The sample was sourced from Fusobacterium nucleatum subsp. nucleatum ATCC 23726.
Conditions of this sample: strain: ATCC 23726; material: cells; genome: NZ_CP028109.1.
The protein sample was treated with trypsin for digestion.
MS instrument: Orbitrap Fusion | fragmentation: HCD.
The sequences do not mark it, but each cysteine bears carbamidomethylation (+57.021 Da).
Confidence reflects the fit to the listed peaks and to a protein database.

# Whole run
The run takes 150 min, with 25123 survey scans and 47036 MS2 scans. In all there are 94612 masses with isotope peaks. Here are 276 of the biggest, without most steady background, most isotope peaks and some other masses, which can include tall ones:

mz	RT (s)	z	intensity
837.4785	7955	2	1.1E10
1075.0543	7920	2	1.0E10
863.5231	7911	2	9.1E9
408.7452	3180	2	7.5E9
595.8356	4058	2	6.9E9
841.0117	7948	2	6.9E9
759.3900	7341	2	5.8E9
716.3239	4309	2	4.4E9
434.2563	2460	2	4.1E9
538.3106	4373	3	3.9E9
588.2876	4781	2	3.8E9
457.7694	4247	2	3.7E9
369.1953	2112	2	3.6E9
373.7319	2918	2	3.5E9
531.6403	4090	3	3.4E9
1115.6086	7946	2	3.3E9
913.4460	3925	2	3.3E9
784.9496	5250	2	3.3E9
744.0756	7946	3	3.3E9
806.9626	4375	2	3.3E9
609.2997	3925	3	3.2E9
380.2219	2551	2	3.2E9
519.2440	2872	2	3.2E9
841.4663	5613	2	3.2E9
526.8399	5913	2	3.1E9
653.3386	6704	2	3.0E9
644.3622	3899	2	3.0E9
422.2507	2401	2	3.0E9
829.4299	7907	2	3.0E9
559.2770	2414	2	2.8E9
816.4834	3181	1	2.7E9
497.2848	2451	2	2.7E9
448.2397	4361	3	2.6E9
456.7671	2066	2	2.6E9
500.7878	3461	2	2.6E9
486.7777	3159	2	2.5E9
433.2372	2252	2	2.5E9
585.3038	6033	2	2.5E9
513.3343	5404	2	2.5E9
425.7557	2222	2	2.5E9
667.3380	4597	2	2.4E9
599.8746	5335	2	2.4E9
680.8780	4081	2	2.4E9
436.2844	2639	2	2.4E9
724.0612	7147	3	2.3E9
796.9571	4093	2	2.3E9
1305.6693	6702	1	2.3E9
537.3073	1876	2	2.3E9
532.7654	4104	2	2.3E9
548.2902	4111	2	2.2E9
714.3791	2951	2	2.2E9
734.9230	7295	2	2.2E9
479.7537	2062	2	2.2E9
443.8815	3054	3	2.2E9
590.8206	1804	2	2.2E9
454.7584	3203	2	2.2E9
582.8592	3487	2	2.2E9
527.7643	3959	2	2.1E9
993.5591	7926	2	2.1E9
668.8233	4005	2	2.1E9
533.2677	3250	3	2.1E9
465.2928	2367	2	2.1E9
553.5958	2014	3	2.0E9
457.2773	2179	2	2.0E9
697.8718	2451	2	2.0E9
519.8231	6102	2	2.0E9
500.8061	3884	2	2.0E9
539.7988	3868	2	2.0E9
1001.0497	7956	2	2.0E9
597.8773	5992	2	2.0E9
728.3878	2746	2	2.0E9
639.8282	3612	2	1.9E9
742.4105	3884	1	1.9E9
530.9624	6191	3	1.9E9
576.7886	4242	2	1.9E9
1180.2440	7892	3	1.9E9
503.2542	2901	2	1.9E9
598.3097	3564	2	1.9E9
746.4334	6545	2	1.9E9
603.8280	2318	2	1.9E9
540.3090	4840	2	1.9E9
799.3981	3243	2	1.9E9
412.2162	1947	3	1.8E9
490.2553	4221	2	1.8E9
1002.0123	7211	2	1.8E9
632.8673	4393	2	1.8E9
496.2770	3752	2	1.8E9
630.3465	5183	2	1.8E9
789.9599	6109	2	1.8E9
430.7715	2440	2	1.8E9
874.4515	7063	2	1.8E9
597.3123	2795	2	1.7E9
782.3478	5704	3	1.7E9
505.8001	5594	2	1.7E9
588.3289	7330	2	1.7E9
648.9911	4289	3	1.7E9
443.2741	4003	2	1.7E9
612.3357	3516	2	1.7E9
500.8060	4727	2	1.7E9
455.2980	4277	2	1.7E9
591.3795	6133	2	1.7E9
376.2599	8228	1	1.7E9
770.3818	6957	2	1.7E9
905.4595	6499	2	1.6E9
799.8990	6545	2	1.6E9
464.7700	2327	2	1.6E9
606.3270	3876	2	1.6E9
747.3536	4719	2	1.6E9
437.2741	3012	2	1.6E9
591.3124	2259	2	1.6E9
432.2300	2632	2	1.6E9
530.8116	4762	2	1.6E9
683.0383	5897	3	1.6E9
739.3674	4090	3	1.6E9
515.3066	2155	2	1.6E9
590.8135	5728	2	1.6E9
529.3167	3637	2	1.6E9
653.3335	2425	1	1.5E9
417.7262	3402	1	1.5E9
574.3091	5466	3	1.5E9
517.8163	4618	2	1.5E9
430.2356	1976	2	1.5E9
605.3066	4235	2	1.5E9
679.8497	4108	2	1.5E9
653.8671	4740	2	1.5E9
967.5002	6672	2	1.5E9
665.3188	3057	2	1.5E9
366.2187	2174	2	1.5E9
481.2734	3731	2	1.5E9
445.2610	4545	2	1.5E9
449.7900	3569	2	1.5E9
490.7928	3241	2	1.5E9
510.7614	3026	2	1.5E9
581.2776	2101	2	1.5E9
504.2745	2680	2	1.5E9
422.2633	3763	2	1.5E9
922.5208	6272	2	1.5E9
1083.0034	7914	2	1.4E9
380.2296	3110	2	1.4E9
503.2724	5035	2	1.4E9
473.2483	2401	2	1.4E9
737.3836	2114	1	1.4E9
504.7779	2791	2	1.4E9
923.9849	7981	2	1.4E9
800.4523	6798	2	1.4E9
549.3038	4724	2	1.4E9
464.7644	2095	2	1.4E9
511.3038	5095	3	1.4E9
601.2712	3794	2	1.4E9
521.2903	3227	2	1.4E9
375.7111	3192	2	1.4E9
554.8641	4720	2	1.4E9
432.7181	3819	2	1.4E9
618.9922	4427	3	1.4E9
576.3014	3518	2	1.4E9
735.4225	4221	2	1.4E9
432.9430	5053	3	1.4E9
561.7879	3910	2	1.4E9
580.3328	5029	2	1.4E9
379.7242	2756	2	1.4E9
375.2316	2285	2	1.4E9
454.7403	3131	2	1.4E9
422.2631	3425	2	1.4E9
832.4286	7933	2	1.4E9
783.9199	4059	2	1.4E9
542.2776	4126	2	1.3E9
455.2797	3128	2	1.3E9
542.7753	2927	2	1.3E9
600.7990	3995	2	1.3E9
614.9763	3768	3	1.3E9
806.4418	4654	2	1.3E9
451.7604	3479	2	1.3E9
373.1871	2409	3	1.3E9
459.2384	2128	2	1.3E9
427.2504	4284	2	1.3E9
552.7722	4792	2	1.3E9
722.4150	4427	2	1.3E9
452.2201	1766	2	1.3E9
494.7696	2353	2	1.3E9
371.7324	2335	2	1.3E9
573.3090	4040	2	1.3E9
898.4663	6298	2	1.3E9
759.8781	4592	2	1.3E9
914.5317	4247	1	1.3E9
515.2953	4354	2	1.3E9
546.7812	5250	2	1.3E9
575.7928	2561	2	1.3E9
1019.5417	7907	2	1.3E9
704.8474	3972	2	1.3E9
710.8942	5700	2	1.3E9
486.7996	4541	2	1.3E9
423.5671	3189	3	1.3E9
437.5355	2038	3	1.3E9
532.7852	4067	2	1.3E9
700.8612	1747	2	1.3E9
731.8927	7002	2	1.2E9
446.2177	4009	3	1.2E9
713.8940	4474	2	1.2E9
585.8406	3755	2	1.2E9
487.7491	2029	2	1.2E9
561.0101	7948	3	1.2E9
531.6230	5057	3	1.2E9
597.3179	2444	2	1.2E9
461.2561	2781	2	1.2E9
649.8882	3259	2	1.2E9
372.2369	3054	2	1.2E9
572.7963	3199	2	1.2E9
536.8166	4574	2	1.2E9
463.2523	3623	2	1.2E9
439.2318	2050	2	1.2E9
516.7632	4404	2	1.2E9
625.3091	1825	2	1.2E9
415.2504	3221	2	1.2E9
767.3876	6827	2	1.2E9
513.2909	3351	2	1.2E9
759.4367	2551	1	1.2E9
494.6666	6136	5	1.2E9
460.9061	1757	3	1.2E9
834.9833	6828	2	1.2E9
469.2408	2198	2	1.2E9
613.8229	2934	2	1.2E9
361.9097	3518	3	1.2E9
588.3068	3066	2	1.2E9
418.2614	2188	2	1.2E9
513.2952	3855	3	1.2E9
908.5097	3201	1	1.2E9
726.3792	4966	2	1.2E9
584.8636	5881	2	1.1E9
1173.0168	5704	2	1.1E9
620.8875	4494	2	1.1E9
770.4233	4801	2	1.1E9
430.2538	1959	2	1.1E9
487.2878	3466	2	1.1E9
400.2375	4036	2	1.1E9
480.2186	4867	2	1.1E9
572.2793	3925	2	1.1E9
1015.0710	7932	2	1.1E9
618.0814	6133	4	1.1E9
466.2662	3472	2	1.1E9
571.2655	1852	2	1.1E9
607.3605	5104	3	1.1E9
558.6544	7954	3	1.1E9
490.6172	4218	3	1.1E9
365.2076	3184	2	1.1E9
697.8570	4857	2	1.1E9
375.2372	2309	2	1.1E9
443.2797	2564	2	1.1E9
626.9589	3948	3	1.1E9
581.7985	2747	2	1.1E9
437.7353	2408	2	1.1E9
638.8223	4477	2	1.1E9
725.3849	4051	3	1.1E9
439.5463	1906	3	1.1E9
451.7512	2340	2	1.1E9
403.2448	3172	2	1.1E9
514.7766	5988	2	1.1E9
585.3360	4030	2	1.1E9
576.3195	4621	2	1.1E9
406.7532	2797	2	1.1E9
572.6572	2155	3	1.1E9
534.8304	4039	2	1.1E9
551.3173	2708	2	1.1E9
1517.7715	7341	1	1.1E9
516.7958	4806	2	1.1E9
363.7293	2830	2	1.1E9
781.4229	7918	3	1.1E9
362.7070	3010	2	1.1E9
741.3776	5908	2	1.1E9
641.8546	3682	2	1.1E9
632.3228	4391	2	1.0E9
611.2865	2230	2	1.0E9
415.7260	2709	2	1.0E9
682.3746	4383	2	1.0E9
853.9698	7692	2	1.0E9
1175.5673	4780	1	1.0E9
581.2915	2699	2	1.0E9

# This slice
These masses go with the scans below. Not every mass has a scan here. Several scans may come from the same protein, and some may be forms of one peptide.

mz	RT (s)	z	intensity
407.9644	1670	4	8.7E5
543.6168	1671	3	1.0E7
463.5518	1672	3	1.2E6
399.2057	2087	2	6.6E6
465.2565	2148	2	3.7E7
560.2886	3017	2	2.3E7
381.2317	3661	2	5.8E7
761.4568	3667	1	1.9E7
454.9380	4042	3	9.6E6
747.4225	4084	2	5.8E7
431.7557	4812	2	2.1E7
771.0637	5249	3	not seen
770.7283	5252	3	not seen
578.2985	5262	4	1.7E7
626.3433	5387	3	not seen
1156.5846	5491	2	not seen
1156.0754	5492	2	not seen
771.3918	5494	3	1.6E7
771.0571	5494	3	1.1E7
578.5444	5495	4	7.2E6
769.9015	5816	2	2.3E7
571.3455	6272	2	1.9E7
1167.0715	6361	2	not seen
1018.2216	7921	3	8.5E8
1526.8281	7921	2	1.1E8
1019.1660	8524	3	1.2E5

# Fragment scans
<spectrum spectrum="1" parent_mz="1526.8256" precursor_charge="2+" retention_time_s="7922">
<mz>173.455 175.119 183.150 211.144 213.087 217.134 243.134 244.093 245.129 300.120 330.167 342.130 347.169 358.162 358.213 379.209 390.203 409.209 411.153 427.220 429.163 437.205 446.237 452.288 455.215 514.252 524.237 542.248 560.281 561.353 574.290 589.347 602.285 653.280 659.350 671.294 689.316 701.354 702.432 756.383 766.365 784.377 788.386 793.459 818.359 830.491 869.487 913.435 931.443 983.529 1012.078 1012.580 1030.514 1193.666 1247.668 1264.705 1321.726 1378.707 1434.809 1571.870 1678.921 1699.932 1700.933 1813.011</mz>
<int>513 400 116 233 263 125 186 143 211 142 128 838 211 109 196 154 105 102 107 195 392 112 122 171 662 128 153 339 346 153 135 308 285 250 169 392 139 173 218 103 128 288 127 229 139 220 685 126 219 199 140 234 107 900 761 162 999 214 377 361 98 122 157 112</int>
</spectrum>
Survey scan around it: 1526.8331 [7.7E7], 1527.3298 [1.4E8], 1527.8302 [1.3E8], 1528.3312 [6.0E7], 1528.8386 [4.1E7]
Proposed peptides:
1. LESPDEIFVPLLQHIGAPLNPLVNVGDR, 50%
2. LESPDEIFVPLLQHIGAPLNPIVNVGDR, 50%
The I/L forms fit the peaks equally well.
From: Ion-translocating oxidoreductase complex subunit C (rnfC, D5RF80)
Explained peaks, assuming the first:
  175.119 y1
  347.169 y3
  446.237 y4
  560.281 y5
  659.350 y6
  869.487 y8
  983.529 y9
  1193.666 y11
  1264.705 y12
  1321.726 y13
  1434.809 y14
  1571.870 y15
  1699.932 y16
  1813.011 y17
  1012.078 y19++
  243.134 b2
  330.167 b3
  427.220 b4
  542.248 b5
  671.294 b6
  784.377 b7
  931.443 b8
  1030.514 b9
  1247.668 y12-NH3
  409.209 b4-H2O
  524.237 b5-H2O
  653.280 b6-H2O
  766.365 b7-H2O
  913.435 b8-H2O
  514.252 a5
  756.383 a7
  183.150 internal PL-CO
  211.144 internal PL
  213.087 internal PD
  300.120 internal SPD
  342.130 internal PDE
  358.162 internal DEI
  379.209 internal LQH
  390.203 internal EIF
  429.163 internal ESPD
  452.288 internal PLLQ
  455.215 internal PDEI
  589.347 internal PLLQH
  602.285 internal PDEIF
  701.354 internal PDEIFV
  702.432 internal PLLQHI
  1012.580 y19++ isotope
  1700.933 y16 isotope

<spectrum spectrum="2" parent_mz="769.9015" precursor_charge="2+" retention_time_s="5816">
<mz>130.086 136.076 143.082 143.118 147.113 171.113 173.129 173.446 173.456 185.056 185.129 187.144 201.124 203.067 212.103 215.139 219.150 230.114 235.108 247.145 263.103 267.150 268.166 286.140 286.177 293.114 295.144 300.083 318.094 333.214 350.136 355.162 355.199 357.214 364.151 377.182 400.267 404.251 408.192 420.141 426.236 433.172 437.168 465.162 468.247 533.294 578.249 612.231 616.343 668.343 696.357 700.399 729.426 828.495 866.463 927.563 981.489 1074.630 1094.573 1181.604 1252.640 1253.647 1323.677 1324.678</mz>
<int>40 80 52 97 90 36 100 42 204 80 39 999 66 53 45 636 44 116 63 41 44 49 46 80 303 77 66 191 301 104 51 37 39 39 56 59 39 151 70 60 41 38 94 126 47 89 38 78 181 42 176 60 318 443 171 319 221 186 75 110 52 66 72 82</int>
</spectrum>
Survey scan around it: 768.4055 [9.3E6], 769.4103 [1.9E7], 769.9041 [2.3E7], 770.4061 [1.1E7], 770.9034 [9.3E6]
Proposed peptides:
1. DSDFFVVLSERPK, 90%
From: N-acetylmuramoyl-L-alanine amidase (amiD3, D5RBU0)
Explained peaks:
  147.113 y1
  400.267 y3
  616.343 y5
  729.426 y6
  828.495 y7
  927.563 y8
  1074.630 y9
  203.067 b2
  318.094 b3
  465.162 b4
  612.231 b5
  130.086 y1-NH3
  185.056 b2-H2O
  300.083 b3-H2O
  437.168 a4
  350.136 internal SDF
Probably mixed in: TLAASIDGIYEASVK [z=2] - b2 215.139, b3 286.177, y3 333.214, b4 357.214, y4 404.251, y5 533.294, y6 696.357, y8 866.463, y9 981.489, y10 1094.573, y11 1181.604, y12 1252.640, y13 1323.677

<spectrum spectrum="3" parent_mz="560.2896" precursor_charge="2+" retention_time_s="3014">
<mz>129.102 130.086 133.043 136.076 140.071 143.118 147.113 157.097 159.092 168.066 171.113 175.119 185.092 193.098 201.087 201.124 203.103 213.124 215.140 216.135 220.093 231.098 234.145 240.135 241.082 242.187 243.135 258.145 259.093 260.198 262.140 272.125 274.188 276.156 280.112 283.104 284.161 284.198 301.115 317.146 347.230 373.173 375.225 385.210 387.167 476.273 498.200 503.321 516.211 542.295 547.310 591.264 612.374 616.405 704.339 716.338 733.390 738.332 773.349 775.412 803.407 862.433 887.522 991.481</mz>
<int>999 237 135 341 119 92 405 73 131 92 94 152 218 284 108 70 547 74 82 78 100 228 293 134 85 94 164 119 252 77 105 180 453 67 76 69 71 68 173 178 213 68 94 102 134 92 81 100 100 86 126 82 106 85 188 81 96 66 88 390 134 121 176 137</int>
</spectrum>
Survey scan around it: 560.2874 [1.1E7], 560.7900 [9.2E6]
Proposed peptides:
1. KEEWAELSK, 99%
From: Ion-translocating oxidoreductase complex subunit C (rnfC, D5RF80)
Explained peaks:
  147.113 y1
  234.145 y2
  347.230 y3
  476.273 y4
  547.310 y5
  733.390 y6
  862.433 y7
  991.481 y8
  258.145 b2
  773.349 b6
  129.102 y1-H2O
  130.086 y1-NH3
  216.135 y2-H2O
  240.135 b2-H2O
  387.167 internal EWA
  516.211 internal EEWA
  159.092 imm W

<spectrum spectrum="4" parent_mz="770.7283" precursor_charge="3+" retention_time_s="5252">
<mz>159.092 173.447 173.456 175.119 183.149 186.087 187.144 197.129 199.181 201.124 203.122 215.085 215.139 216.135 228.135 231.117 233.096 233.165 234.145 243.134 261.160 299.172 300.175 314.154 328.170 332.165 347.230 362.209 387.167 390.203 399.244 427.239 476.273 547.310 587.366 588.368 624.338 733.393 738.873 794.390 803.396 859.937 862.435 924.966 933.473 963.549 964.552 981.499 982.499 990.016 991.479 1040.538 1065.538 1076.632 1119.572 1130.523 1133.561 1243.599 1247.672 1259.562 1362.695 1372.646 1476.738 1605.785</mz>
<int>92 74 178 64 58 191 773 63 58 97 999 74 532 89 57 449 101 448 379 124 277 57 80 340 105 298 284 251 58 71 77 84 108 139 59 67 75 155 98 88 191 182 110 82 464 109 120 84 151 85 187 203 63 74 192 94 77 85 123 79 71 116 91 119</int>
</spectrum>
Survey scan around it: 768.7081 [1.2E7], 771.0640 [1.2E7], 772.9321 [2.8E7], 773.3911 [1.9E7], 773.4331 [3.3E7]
Against scan 3, the neutral mass is about 1190.60 Da heavier. The peaks in common include scan 3's y2, y3, y4, y5, y6, y7 and y8.
Proposed peptides:
1. VMTIFIENDKKEEWAELSK, 99%
From: Ion-translocating oxidoreductase complex subunit C (rnfC, D5RF80)
Explained peaks:
  234.145 y2
  347.230 y3
  476.273 y4
  547.310 y5
  733.393 y6
  862.435 y7
  991.479 y8
  1119.572 y9
  1247.672 y10
  624.338 y10++
  1362.695 y11
  1476.738 y12
  738.873 y12++
  1605.785 y13
  803.396 y13++
  859.937 y14++
  933.473 y15++
  990.016 y16++
  1040.538 y17++
  231.117 b2
  332.165 b3
  216.135 y2-H2O
  794.390 y13-H2O++
  924.966 y15-NH3++
  981.499 y16-NH3++
  314.154 b3-H2O
  427.239 b4-H2O
  203.122 a2
  187.144 internal TI-CO
  197.129 internal TI-H2O
  201.124 internal LS
  215.085 internal MT-H2O
  215.139 internal TI
  233.096 internal MT
  233.165 internal IF-CO
  243.134 internal IE
  261.160 internal IF
  362.209 internal TIF
  387.167 internal EWA
  390.203 internal FIE
  159.092 imm W

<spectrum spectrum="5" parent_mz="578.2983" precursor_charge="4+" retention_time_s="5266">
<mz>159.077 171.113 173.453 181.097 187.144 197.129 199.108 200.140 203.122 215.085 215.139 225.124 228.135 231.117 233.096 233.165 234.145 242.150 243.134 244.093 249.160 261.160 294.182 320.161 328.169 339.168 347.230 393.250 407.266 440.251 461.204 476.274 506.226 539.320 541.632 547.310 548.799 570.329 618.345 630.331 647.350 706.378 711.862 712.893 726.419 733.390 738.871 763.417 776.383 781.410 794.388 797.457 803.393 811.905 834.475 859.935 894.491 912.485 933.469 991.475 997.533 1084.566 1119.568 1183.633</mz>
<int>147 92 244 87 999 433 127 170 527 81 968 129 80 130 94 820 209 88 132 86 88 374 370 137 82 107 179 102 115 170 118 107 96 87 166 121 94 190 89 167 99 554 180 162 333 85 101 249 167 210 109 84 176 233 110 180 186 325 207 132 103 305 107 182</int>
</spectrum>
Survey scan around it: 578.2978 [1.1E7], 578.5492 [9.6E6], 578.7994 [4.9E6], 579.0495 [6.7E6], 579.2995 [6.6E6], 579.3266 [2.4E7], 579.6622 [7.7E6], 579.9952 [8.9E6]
The same neutral mass as scan 4, at another charge and at about the same time. Recurring here: that scan's y5, y6, y8, y9, y12++, y13++, y14++ and y15++.
Proposed peptides:
1. VMTIFIENDKKEEWAELSK, 99%
From: Ion-translocating oxidoreductase complex subunit C (rnfC, D5RF80)
Explained peaks:
  234.145 y2
  347.230 y3
  476.274 y4
  547.310 y5
  733.390 y6
  991.475 y8
  1119.568 y9
  738.871 y12++
  803.393 y13++
  859.935 y14++
  933.469 y15++
  231.117 b2
  794.388 y13-H2O++
  203.122 a2

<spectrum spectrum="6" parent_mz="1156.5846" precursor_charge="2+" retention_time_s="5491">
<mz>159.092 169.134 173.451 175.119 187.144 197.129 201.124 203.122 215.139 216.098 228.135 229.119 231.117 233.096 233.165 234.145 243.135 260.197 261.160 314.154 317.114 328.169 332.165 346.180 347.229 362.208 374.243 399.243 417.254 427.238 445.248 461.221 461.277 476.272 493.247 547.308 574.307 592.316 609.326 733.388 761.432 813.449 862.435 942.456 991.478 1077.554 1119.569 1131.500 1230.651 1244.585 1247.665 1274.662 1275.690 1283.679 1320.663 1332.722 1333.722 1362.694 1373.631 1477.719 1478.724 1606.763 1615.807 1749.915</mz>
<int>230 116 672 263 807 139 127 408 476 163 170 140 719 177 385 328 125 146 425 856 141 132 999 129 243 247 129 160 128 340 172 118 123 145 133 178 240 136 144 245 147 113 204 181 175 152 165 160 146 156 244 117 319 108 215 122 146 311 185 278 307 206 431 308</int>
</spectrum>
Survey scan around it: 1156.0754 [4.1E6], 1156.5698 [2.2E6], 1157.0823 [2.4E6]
Compared with scan 3, this peptide measures about 1192.59 Da heavier. Shared peaks include scan 3's y2, y3, y4, y5, y6, y7 and y8.
Proposed peptides:
1. VM[Oxidation]TVFIENDKKEEWAELSK, 85%
From: a variant or close relative of Ion-translocating oxidoreductase complex subunit C (rnfC, D5RF80)
Explained peaks:
  234.145 y2
  347.229 y3
  476.272 y4
  547.308 y5
  733.388 y6
  862.435 y7
  991.478 y8
  1119.569 y9
  1247.665 y10
  1362.694 y11
  159.092 imm W

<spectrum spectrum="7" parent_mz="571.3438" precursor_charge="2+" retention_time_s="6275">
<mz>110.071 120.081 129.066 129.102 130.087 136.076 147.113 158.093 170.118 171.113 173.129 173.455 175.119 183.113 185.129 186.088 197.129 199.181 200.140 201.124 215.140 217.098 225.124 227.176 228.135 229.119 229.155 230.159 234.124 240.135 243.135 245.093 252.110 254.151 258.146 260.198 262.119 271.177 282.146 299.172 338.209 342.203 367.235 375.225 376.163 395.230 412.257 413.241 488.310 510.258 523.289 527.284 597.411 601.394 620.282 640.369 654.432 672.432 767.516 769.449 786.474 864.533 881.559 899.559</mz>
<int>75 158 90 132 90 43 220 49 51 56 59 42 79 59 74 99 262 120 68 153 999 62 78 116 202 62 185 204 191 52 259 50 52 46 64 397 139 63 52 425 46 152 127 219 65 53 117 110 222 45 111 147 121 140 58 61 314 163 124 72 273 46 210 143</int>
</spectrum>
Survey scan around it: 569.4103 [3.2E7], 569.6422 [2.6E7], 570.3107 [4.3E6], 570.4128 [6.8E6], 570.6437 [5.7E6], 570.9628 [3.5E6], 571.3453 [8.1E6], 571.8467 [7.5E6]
Proposed peptides:
1. EIINALLDIK, 99%
From: Orotate phosphoribosyltransferase (pyrE, P58856)
Explained peaks:
  147.113 y1
  260.198 y2
  375.225 y3
  488.310 y4
  601.394 y5
  672.432 y6
  786.474 y7
  899.559 y8
  243.135 b2
  129.102 y1-H2O
  130.087 y1-NH3
  769.449 y7-NH3
  225.124 b2-H2O
  338.209 b3-H2O
  523.289 b5-H2O
  215.140 a2
  158.093 internal NA-CO
  185.129 internal AL
  186.088 internal NA
  199.181 internal II-CO
  200.140 internal IN-CO
  201.124 internal LD-CO
  227.176 internal II
  228.135 internal IN
  229.119 internal LD
  299.172 internal INA
  342.203 internal LLD
  412.257 internal IINA
  413.241 internal ALLD

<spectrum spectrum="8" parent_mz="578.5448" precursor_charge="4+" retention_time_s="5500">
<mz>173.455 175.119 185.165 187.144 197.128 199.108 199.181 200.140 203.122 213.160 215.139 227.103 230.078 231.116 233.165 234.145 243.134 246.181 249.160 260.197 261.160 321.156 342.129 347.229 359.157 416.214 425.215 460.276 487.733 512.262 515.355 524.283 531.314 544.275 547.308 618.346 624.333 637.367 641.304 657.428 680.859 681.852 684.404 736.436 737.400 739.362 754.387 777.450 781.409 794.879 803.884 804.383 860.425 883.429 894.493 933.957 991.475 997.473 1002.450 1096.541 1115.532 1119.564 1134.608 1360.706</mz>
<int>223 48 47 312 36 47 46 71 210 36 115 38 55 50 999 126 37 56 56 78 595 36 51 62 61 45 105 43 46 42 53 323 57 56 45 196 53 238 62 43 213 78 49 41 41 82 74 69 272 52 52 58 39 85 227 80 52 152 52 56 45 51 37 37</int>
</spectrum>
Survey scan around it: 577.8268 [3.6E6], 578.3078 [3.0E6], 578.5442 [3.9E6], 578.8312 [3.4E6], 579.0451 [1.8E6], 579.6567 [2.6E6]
Against scan 3, this peptide measures about 1191.59 Da heavier. Recurring here: scan 3's y2, y3, y5 and y8.
Proposed peptides:
1. VM[Oxidation]TVFIQNDKKEEWAELSK, 70%
2. VMTIFIENDKKEEWAELSK at M+1, 15%
More than one sequence is compatible with the scan.
From: a variant or close relative of Ion-translocating oxidoreductase complex subunit C (rnfC, D5RF80), if the peptide is right
Explained peaks, assuming the first:
  234.145 y2
  347.229 y3
  547.308 y5
  991.475 y8
  1119.564 y9
  624.333 y10++
  681.852 y11++
  487.733 y8-NH3++
Probably mixed in: FGVHAELENVIVSYR [z=3] - y1 175.119, y3 425.215, b5 512.262, y4 524.283, y5 637.367, b6 641.304, y6 736.436, b7 754.387, b8 883.429, b9 997.473, b10 1096.541

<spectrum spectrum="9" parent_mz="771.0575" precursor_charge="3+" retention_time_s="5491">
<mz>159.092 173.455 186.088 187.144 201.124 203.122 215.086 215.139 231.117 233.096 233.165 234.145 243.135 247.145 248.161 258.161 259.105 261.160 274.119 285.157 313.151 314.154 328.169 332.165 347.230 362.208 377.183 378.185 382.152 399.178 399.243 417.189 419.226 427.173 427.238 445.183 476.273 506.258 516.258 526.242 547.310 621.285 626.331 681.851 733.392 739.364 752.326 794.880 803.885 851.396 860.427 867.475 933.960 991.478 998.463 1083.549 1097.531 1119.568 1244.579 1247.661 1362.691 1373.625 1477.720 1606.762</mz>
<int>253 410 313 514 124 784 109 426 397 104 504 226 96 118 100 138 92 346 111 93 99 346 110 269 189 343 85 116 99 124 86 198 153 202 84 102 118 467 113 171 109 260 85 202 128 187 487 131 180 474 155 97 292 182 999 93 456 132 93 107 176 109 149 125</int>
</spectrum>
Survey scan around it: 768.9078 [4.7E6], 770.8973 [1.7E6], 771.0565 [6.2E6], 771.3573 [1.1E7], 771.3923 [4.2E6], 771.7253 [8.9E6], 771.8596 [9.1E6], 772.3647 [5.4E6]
Proposed peptides:
1. VMTIFIENDKKEEWAELSK at M+1, 90%
From: Ion-translocating oxidoreductase complex subunit C (rnfC, D5RF80)
Explained peaks:
  234.145 y2
  347.230 y3
  476.273 y4
  547.310 y5
  733.392 y6
  991.478 y8
  1119.568 y9
  1247.661 y10
  1362.691 y11
  681.851 y11++
  231.117 b2
  332.165 b3
  794.880 y13-NH3++
  314.154 b3-H2O
  427.238 b4-H2O
  203.122 a2
  362.208 internal TIF
  159.092 imm W

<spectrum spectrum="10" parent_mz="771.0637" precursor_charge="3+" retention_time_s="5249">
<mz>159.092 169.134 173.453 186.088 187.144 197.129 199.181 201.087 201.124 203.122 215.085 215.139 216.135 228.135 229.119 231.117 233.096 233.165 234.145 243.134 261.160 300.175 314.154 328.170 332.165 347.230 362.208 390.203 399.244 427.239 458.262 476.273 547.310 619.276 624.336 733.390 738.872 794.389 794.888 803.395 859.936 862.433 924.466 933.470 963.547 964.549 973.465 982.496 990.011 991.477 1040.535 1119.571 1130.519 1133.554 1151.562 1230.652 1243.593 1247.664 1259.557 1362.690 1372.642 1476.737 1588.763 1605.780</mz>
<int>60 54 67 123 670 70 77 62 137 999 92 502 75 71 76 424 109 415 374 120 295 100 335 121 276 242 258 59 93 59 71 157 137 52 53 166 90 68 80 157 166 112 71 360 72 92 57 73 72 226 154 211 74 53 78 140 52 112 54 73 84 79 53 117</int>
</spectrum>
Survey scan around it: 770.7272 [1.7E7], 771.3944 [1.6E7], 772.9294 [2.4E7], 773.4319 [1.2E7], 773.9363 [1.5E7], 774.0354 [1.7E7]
Proposed peptides:
1. VMTIFIENDKKEEWAELSK at M+1, 90%
From: Ion-translocating oxidoreductase complex subunit C (rnfC, D5RF80)
Explained peaks:
  234.145 y2
  347.230 y3
  476.273 y4
  547.310 y5
  733.390 y6
  862.433 y7
  991.477 y8
  1119.571 y9
  1247.664 y10
  624.336 y10++
  1362.690 y11
  1476.737 y12
  738.872 y12++
  1605.780 y13
  803.395 y13++
  859.936 y14++
  933.470 y15++
  990.011 y16++
  1040.535 y17++
  231.117 b2
  332.165 b3
  216.135 y2-H2O
  458.262 y4-H2O
  973.465 y8-H2O
  1588.763 y13-NH3
  794.389 y13-H2O++
  794.888 y13-NH3++
  924.466 y15-H2O++
  314.154 b3-H2O
  427.239 b4-H2O
  203.122 a2
  187.144 internal TI-CO
  197.129 internal TI-H2O
  201.087 internal AE
  201.124 internal LS
  215.085 internal MT-H2O
  215.139 internal TI
  233.096 internal MT
  233.165 internal IF-CO
  243.134 internal IE
  261.160 internal IF
  362.208 internal TIF
  390.203 internal FIE
  159.092 imm W

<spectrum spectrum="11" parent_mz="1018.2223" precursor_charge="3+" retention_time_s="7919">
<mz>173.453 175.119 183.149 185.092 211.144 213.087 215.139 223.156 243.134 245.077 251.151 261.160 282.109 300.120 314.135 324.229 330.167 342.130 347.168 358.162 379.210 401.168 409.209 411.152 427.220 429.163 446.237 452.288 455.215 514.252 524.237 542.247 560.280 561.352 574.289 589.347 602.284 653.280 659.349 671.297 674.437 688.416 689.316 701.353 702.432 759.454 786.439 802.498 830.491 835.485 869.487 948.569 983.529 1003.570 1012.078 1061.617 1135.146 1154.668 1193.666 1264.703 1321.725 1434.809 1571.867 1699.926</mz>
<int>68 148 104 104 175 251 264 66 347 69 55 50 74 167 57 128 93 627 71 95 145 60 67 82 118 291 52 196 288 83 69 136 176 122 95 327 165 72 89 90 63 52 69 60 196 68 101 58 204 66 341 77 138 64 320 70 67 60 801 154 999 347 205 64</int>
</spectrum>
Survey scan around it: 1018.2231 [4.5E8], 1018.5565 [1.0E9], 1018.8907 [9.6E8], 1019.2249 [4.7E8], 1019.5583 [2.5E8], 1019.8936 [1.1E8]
Proposed peptides:
1. LESPDEIFVPLLQHIGAPLNPLVNVGDR, 50%
2. LESPDEIFVPLLQHIGAPLNPIVNVGDR, 50%
The I/L forms fit the peaks equally well.
From: Ion-translocating oxidoreductase complex subunit C (rnfC, D5RF80)
Explained peaks, assuming the first:
  175.119 y1
  347.168 y3
  446.237 y4
  560.280 y5
  659.349 y6
  869.487 y8
  983.529 y9
  1193.666 y11
  1264.703 y12
  1321.725 y13
  1434.809 y14
  1571.867 y15
  786.439 y15++
  1699.926 y16
  1012.078 y19++
  1061.617 y20++
  1135.146 y21++
  243.134 b2
  330.167 b3
  427.220 b4
  542.247 b5
  1003.570 y19-NH3++
  409.209 b4-H2O
  524.237 b5-H2O
  653.280 b6-H2O
  215.139 a2
  514.252 a5
  183.149 internal PL-CO
  185.092 internal SP
  211.144 internal PL
  213.087 internal PD
  223.156 internal HI-CO
  245.077 internal DE
  251.151 internal HI
  261.160 internal IF
  282.109 internal SPD-H2O
  300.120 internal SPD
  314.135 internal ESP
  324.229 internal PLL
  342.130 internal PDE
  358.162 internal DEI
  379.210 internal LQH
  429.163 internal ESPD
  452.288 internal PLLQ
  455.215 internal PDEI
  589.347 internal PLLQH
  602.284 internal PDEIF
  701.353 internal PDEIFV
  702.432 internal PLLQHI

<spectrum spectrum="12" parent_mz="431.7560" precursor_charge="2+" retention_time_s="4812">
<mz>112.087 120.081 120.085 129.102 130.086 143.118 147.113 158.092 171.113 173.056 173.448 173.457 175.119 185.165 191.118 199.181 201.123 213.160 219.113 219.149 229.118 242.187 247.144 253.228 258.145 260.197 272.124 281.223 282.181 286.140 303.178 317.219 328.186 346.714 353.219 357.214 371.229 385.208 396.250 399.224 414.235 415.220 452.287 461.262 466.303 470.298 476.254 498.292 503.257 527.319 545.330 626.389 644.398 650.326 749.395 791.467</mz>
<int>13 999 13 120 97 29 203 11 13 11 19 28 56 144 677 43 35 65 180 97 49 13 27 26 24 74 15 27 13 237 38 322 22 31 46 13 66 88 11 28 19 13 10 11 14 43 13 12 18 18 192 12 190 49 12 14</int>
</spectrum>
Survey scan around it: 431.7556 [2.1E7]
Proposed peptides:
1. AFVLDGLK, 99%
From: D-glycero-beta-D-manno-heptose 1-phosphate adenylyltransferase (rfaE2, A0A3P1VU69)
Explained peaks:
  147.113 y1
  260.197 y2
  317.219 y3
  545.330 y5
  644.398 y6
  791.467 y7
  219.113 b2
  129.102 y1-H2O
  130.086 y1-NH3
  242.187 y2-H2O
  414.235 y4-H2O
  415.220 y4-NH3
  527.319 y5-H2O
  626.389 y6-H2O
  191.118 a2
  143.118 internal GL-CO
  171.113 internal GL
  173.056 internal DG
  185.165 internal VL-CO
  201.123 internal LD-CO
  213.160 internal VL
  219.149 internal FV-CO
  229.118 internal LD
  247.144 internal FV
  286.140 internal LDG
  328.186 internal VLD
  385.208 internal VLDG
  399.224 internal LDGL
  120.081 imm F

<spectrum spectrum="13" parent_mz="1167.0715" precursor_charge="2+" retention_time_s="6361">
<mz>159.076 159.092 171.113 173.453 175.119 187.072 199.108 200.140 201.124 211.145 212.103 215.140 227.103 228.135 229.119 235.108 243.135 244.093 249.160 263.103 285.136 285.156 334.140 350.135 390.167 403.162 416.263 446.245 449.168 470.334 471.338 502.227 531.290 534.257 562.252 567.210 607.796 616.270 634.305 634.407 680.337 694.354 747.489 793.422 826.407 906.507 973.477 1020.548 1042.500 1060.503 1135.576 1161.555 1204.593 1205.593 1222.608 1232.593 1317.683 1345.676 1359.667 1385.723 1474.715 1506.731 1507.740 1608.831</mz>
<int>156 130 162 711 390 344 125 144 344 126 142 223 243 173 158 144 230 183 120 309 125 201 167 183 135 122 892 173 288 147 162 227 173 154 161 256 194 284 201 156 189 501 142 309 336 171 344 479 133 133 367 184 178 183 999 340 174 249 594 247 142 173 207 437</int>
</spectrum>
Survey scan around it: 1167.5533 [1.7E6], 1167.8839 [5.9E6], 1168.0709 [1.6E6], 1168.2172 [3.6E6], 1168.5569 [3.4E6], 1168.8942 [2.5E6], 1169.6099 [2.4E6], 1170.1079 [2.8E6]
Proposed peptides:
1. GEFDLYPEYTGTSWEAVLKK, 90%
From: ABC transporter, substrate-binding protein, QAT family (proWX, D5RDI0)
Explained peaks:
  1608.831 y14
  187.072 b2
  334.140 b3
  449.168 b4
  562.252 b5
  470.334 y4-NH3
  159.076 a2
  534.257 a5
  159.092 imm W

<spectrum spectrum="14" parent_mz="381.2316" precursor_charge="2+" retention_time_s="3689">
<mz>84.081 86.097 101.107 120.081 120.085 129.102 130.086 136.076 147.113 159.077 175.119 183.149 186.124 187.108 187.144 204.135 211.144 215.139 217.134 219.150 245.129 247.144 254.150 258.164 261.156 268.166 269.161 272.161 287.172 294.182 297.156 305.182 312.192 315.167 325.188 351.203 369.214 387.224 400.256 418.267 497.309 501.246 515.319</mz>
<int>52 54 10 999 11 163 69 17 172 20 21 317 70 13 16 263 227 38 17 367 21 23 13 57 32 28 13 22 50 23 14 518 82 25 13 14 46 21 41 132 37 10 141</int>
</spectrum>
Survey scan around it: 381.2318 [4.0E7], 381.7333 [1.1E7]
Proposed peptides:
1. VFPLTGK, 99%
From: Ion-translocating oxidoreductase complex subunit C (rnfC, D5RF80)
Explained peaks:
  147.113 y1
  204.135 y2
  305.182 y3
  418.267 y4
  515.319 y5
  258.164 y5++
  247.144 b2
  129.102 y1-H2O
  130.086 y1-NH3
  186.124 y2-H2O
  187.108 y2-NH3
  287.172 y3-H2O
  400.256 y4-H2O
  497.309 y5-H2O
  219.150 a2
  159.077 internal TG
  183.149 internal PL-CO
  187.144 internal LT-CO
  211.144 internal PL
  215.139 internal LT
  217.134 internal FP-CO
  245.129 internal FP
  254.150 internal LTG-H2O
  272.161 internal LTG
  294.182 internal PLT-H2O
  312.192 internal PLT
  369.214 internal PLTG
  84.081 imm K-NH3
  86.097 imm L/I
  101.107 imm K
  120.081 imm F

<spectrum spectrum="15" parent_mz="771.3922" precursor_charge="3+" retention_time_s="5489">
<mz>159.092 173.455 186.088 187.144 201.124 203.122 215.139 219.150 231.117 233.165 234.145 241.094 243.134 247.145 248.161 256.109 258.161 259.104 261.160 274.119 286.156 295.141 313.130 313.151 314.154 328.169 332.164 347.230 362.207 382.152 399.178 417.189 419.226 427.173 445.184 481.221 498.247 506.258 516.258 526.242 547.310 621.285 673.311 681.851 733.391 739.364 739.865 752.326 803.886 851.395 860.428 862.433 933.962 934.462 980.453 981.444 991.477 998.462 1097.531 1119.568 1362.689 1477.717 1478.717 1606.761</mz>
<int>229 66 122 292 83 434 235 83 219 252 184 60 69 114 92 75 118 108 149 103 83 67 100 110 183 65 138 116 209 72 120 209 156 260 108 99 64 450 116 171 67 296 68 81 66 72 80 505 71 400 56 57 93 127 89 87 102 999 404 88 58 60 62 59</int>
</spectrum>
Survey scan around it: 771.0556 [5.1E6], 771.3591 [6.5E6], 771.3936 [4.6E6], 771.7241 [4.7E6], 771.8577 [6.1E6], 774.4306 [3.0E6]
Same neutral mass as scan 6, at another charge and at about the same time. Recurring here: that scan's y2, y3, y5, y6, y7, y8, y9 and y11.
Proposed peptides:
1. VM[Oxidation]TVFIENDKKEEWAELSK, 80%
2. VM[Oxidation]TVFIQNDKKEEWAELSK at M+1, 10%
More than one sequence is compatible with the scan.
From: a variant or close relative of Ion-translocating oxidoreductase complex subunit C (rnfC, D5RF80), if the peptide is right
Explained peaks, assuming the first:
  234.145 y2
  347.230 y3
  547.310 y5
  733.391 y6
  862.433 y7
  991.477 y8
  1119.568 y9
  1362.689 y11
  681.851 y11++
  159.092 imm W
Probably mixed in: GGGSWVFVMDSGNTK [z=2] - y2 248.161, b4 259.104, y3 362.207, y4 419.226, b5 445.184, y5 506.258, y6 621.285, y7 752.326, y8 851.395, y9 998.462, y10 1097.531

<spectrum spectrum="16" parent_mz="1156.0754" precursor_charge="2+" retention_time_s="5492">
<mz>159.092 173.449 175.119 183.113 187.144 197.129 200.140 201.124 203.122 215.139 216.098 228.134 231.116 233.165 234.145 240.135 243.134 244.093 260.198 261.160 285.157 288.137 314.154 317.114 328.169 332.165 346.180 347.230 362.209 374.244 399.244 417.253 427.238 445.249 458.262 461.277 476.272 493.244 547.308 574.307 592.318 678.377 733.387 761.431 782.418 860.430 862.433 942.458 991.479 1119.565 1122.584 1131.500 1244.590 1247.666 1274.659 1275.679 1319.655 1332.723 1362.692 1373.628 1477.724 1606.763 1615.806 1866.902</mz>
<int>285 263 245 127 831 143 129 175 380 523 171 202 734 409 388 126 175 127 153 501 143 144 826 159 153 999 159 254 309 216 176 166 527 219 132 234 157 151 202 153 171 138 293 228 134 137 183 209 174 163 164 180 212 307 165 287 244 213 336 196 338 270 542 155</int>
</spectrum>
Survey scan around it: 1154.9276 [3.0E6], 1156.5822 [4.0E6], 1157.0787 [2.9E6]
Relative to scan 5, this peptide measures about 0.97 Da heavier. Shared peaks include that scan's b2, y2, y3, y4, y5, y6, y8 and y9. Shifted by that mass, divided by the ion's charge: scan 5's y14++ to 860.430.
Proposed peptides:
1. VMTIFIEN[Deamidated]DKKEEWAELSK, 99%
From: Ion-translocating oxidoreductase complex subunit C (rnfC, D5RF80)
Explained peaks:
  234.145 y2
  347.230 y3
  476.272 y4
  547.308 y5
  733.387 y6
  862.433 y7
  991.479 y8
  1119.565 y9
  1247.666 y10
  1362.692 y11
  1477.724 y12
  1606.763 y13
  860.430 y14++
  1866.902 y15
  231.116 b2
  332.165 b3
  445.249 b4
  592.318 b5
  458.262 y4-H2O
  314.154 b3-H2O
  427.238 b4-H2O
  574.307 b5-H2O
  203.122 a2
  417.253 a4
  183.113 internal LS-H2O
  187.144 internal TI-CO
  197.129 internal TI-H2O
  201.124 internal LS
  215.139 internal TI
  233.165 internal IF-CO
  243.134 internal IE
  261.160 internal IF
  328.169 internal MTI-H2O
  346.180 internal MTI
  362.209 internal TIF
  374.244 internal IFI
  159.092 imm W

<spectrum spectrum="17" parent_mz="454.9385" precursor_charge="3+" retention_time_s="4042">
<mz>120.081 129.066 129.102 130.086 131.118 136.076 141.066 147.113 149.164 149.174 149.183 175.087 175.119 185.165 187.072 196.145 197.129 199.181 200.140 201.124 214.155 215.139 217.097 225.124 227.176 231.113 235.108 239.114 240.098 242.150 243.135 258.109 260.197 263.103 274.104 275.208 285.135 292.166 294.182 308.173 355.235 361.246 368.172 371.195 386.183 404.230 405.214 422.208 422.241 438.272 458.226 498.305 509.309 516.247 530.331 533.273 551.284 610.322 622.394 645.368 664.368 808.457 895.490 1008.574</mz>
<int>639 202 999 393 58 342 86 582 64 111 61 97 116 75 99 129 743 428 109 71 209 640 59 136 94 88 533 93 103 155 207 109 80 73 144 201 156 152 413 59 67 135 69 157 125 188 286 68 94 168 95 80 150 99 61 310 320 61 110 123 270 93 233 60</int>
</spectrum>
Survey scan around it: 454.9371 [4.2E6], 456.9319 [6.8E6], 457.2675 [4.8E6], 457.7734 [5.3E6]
Proposed peptides:
1. IIQISGELAYKK, 99%
From: N-acetylmuramoyl-L-alanine amidase (amiD3, D5RBU0)
Explained peaks:
  147.113 y1
  275.208 y2
  438.272 y3
  509.309 y4
  622.394 y5
  808.457 y7
  895.490 y8
  1008.574 y9
  227.176 b2
  355.235 b3
  129.102 y1-H2O
  130.086 y1-NH3
  199.181 a2
  274.104 internal SGE
  371.195 internal GELA
  136.076 imm Y

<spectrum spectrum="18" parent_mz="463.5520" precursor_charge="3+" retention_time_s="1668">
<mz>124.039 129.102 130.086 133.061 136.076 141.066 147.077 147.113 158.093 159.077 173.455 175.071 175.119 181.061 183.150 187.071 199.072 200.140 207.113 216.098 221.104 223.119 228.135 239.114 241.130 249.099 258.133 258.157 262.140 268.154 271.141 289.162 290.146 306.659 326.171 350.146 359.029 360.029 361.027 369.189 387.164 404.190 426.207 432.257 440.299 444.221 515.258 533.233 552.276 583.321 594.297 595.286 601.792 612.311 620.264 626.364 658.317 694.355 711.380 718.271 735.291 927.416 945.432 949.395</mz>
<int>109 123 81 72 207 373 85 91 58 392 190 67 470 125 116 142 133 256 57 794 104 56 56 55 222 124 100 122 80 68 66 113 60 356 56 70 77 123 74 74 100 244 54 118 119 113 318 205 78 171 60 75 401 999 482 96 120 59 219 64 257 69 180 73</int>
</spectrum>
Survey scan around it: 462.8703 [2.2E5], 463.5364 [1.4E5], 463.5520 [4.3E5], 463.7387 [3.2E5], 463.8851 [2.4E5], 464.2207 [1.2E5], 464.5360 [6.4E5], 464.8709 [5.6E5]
Proposed peptides:
1. GETRPIN[Deamidated]SENDR, 99%
From: D-glycero-beta-D-manno-heptose 1-phosphate adenylyltransferase (rfaE2, A0A3P1VU69)
Explained peaks:
  175.119 y1
  290.146 y2
  404.190 y3
  533.233 y4
  620.264 y5
  735.291 y6
  945.432 y8
  601.792 y10++
  187.071 b2
  444.221 b4
  271.141 b5++
  158.093 y1-NH3
  387.164 y3-NH3
  718.271 y6-NH3
  927.416 y8-H2O
  426.207 b4-H2O
  159.077 a2
  326.171 internal PIN[Deamidated]

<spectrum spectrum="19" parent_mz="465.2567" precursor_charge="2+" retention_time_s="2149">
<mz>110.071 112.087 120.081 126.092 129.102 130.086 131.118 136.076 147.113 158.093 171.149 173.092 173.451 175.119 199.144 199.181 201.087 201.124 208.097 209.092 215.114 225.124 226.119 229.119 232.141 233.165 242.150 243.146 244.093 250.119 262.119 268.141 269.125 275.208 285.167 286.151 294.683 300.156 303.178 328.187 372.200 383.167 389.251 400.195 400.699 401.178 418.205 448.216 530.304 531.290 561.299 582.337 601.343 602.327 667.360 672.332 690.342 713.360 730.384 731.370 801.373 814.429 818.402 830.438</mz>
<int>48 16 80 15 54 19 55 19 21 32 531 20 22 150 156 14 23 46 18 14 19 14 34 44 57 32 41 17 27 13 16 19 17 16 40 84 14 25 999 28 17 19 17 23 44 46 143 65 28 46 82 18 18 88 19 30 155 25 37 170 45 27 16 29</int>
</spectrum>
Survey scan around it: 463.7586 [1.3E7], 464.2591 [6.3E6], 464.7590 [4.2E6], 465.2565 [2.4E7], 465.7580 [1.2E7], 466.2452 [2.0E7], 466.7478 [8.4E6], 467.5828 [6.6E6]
Proposed peptides:
1. VVENIAER, 98%
From: a variant or close relative of N-acetylmuramoyl-L-alanine amidase (amiD3, D5RBU0)
Explained peaks:
  175.119 y1
  602.327 y5
  731.370 y6
  830.438 y7
  199.144 b2
  328.187 b3
  158.093 y1-NH3
  286.151 y2-H2O
  713.360 y6-H2O
  171.149 a2
  112.087 imm R-NH3
Probably mixed in: LQEISEGR [z=2] - y2 232.141, b2 242.150, y4 448.216, y5 561.299, y6 690.342, y7 818.402

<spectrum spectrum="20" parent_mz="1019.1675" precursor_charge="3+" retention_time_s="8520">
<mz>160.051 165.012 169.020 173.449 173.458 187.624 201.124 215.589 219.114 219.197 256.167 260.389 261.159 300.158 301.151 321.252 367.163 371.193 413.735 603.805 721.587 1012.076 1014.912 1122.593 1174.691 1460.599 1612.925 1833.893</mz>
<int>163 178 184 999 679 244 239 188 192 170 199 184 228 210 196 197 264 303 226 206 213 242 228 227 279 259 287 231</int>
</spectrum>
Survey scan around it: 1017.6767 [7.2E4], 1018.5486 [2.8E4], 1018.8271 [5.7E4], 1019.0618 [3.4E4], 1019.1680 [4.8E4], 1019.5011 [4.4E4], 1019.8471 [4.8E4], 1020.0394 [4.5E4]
Proposed peptides: none found

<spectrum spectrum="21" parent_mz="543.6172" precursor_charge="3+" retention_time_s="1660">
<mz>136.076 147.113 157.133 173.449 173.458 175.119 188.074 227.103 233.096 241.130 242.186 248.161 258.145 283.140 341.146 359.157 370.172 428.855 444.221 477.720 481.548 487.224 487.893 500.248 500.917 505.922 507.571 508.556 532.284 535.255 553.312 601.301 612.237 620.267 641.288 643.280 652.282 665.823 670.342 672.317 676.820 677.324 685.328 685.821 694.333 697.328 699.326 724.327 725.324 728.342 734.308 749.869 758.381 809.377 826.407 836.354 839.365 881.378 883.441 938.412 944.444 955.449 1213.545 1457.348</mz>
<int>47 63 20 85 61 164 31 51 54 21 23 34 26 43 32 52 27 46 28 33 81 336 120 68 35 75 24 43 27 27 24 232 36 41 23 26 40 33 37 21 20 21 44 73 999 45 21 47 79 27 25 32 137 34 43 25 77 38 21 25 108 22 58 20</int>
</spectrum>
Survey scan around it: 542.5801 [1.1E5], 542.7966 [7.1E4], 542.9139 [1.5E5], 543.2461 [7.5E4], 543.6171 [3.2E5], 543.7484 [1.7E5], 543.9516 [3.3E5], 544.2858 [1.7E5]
Proposed peptides:
1. LKGETRPINSENDR, 99%
From: D-glycero-beta-D-manno-heptose 1-phosphate adenylyltransferase (rfaE2, A0A3P1VU69)
Explained peaks:
  175.119 y1
  620.267 y5
  734.308 y6
  944.444 y8
  601.301 y10++
  665.823 y11++
  694.333 y12++
  758.381 y13++
  505.922 y13+++
  242.186 b2
  685.328 y12-H2O++
  685.821 y12-NH3++
  749.869 y13-NH3++
  444.221 internal GETR

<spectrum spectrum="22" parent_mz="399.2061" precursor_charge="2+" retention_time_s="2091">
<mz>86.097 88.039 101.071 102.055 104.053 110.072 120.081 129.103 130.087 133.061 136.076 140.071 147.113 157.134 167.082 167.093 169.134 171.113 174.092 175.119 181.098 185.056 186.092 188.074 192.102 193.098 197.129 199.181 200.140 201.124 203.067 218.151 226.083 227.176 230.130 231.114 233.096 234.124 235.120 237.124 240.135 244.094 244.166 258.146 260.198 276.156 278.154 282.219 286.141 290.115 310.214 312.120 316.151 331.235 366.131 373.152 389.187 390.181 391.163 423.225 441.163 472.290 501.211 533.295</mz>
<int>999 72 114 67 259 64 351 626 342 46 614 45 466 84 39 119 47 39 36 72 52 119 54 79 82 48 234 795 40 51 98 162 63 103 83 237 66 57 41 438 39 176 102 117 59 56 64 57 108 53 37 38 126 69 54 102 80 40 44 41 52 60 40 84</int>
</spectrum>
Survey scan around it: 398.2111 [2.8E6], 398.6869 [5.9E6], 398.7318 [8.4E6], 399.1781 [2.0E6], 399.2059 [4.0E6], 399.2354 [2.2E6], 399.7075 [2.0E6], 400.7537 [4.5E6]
Proposed peptides:
1. TYSDLAK, 95%
From: ABC transporter, substrate-binding protein, QAT family (proWX, D5RDI0)
Explained peaks:
  147.113 y1
  218.151 y2
  331.235 y3
  533.295 y5
  129.103 y1-H2O
  130.087 y1-NH3
  200.140 y2-H2O
  201.124 y2-NH3
  258.146 y5-H2O++
  237.124 a2
  316.151 internal SDL
  366.131 internal YSD
  86.097 imm L/I
  88.039 imm D
  136.076 imm Y

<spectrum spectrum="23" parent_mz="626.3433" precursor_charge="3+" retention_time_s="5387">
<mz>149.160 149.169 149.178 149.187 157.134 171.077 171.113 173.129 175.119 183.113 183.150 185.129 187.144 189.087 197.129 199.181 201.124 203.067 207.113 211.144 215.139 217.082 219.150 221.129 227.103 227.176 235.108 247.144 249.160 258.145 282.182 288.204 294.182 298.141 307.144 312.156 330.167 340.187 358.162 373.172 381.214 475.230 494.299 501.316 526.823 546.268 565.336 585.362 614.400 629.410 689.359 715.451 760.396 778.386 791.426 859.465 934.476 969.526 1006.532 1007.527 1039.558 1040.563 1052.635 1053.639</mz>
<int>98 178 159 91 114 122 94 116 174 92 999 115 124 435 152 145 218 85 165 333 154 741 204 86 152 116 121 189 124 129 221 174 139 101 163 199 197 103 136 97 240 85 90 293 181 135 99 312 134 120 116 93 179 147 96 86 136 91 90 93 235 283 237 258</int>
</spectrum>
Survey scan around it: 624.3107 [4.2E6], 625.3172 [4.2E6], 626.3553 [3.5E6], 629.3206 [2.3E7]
Proposed peptides:
1. SEILSEYPELKPVLEK at M+3, 50%
From: ABC transporter, substrate-binding protein, QAT family (proWX, D5RDI0), if the peptide is right
Explained peaks:
  585.362 y5
  1052.635 y9
  526.823 y9++
  217.082 b2
  330.167 b3
  258.145 y2-H2O
  312.156 b3-H2O
  791.426 b14-NH3++
  189.087 a2
  340.187 internal PEL
  565.336 internal PELKP
  1053.639 y9 isotope

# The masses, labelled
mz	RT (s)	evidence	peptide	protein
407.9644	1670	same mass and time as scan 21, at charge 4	LKGETRPINSENDR	rfaE2
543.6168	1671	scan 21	LKGETRPINSENDR	rfaE2
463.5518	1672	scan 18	GETRPIN[Deamidated]SENDR	rfaE2
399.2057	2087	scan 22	TYSDLAK	proWX
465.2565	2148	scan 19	VVENIAER	a variant or close relative of amiD3
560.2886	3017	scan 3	KEEWAELSK	rnfC
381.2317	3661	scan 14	VFPLTGK	rnfC
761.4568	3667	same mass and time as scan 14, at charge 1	VFPLTGK	rnfC
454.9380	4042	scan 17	IIQISGELAYKK	amiD3
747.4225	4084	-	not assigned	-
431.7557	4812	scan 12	AFVLDGLK	rfaE2
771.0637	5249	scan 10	VMTIFIENDKKEEWAELSK at M+1	rnfC
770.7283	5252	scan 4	VMTIFIENDKKEEWAELSK	rnfC
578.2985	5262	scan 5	VMTIFIENDKKEEWAELSK	rnfC
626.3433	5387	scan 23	SEILSEYPELKPVLEK at M+3 (uncertain)	proWX, if the peptide is right
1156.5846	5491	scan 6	VM[Oxidation]TVFIENDKKEEWAELSK	a variant or close relative of rnfC
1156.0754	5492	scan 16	VMTIFIEN[Deamidated]DKKEEWAELSK	rnfC
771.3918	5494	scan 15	VM[Oxidation]TVFIENDKKEEWAELSK (uncertain)	a variant or close relative of rnfC, if the peptide is right
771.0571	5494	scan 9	VMTIFIENDKKEEWAELSK at M+1	rnfC
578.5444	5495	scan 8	VM[Oxidation]TVFIQNDKKEEWAELSK (uncertain)	a variant or close relative of rnfC, if the peptide is right
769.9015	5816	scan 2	DSDFFVVLSERPK	amiD3
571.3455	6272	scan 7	EIINALLDIK	pyrE
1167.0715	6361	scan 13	GEFDLYPEYTGTSWEAVLKK	proWX
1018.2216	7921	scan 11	LESPDEIFVPLLQHIGAPLNPLVNVGDR (I or L uncertain)	rnfC
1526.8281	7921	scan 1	LESPDEIFVPLLQHIGAPLNPLVNVGDR (I or L uncertain)	rnfC
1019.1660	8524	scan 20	not assigned	-

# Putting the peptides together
- Scans 1, 3, 4, 5, 6, 9, 10, 11, 14 and 16: 5 peptides of Ion-translocating oxidoreductase complex subunit C (rnfC, D5RF80) or of its close relatives. Scans 8 and 15 may belong here too.
- Scans 2, 17 and 19: 3 peptides of N-acetylmuramoyl-L-alanine amidase (amiD3, D5RBU0) or of its close relatives.
- Scans 12, 18 and 21: 3 peptides of D-glycero-beta-D-manno-heptose 1-phosphate adenylyltransferase (rfaE2, A0A3P1VU69). These scans cover residues 63-84 of its 154 residues.
- Scans 13 and 22: 2 peptides of ABC transporter, substrate-binding protein, QAT family (proWX, D5RDI0). These scans cover residues 293-312 and 362-368 of its 513 residues. Scan 23 may belong here too.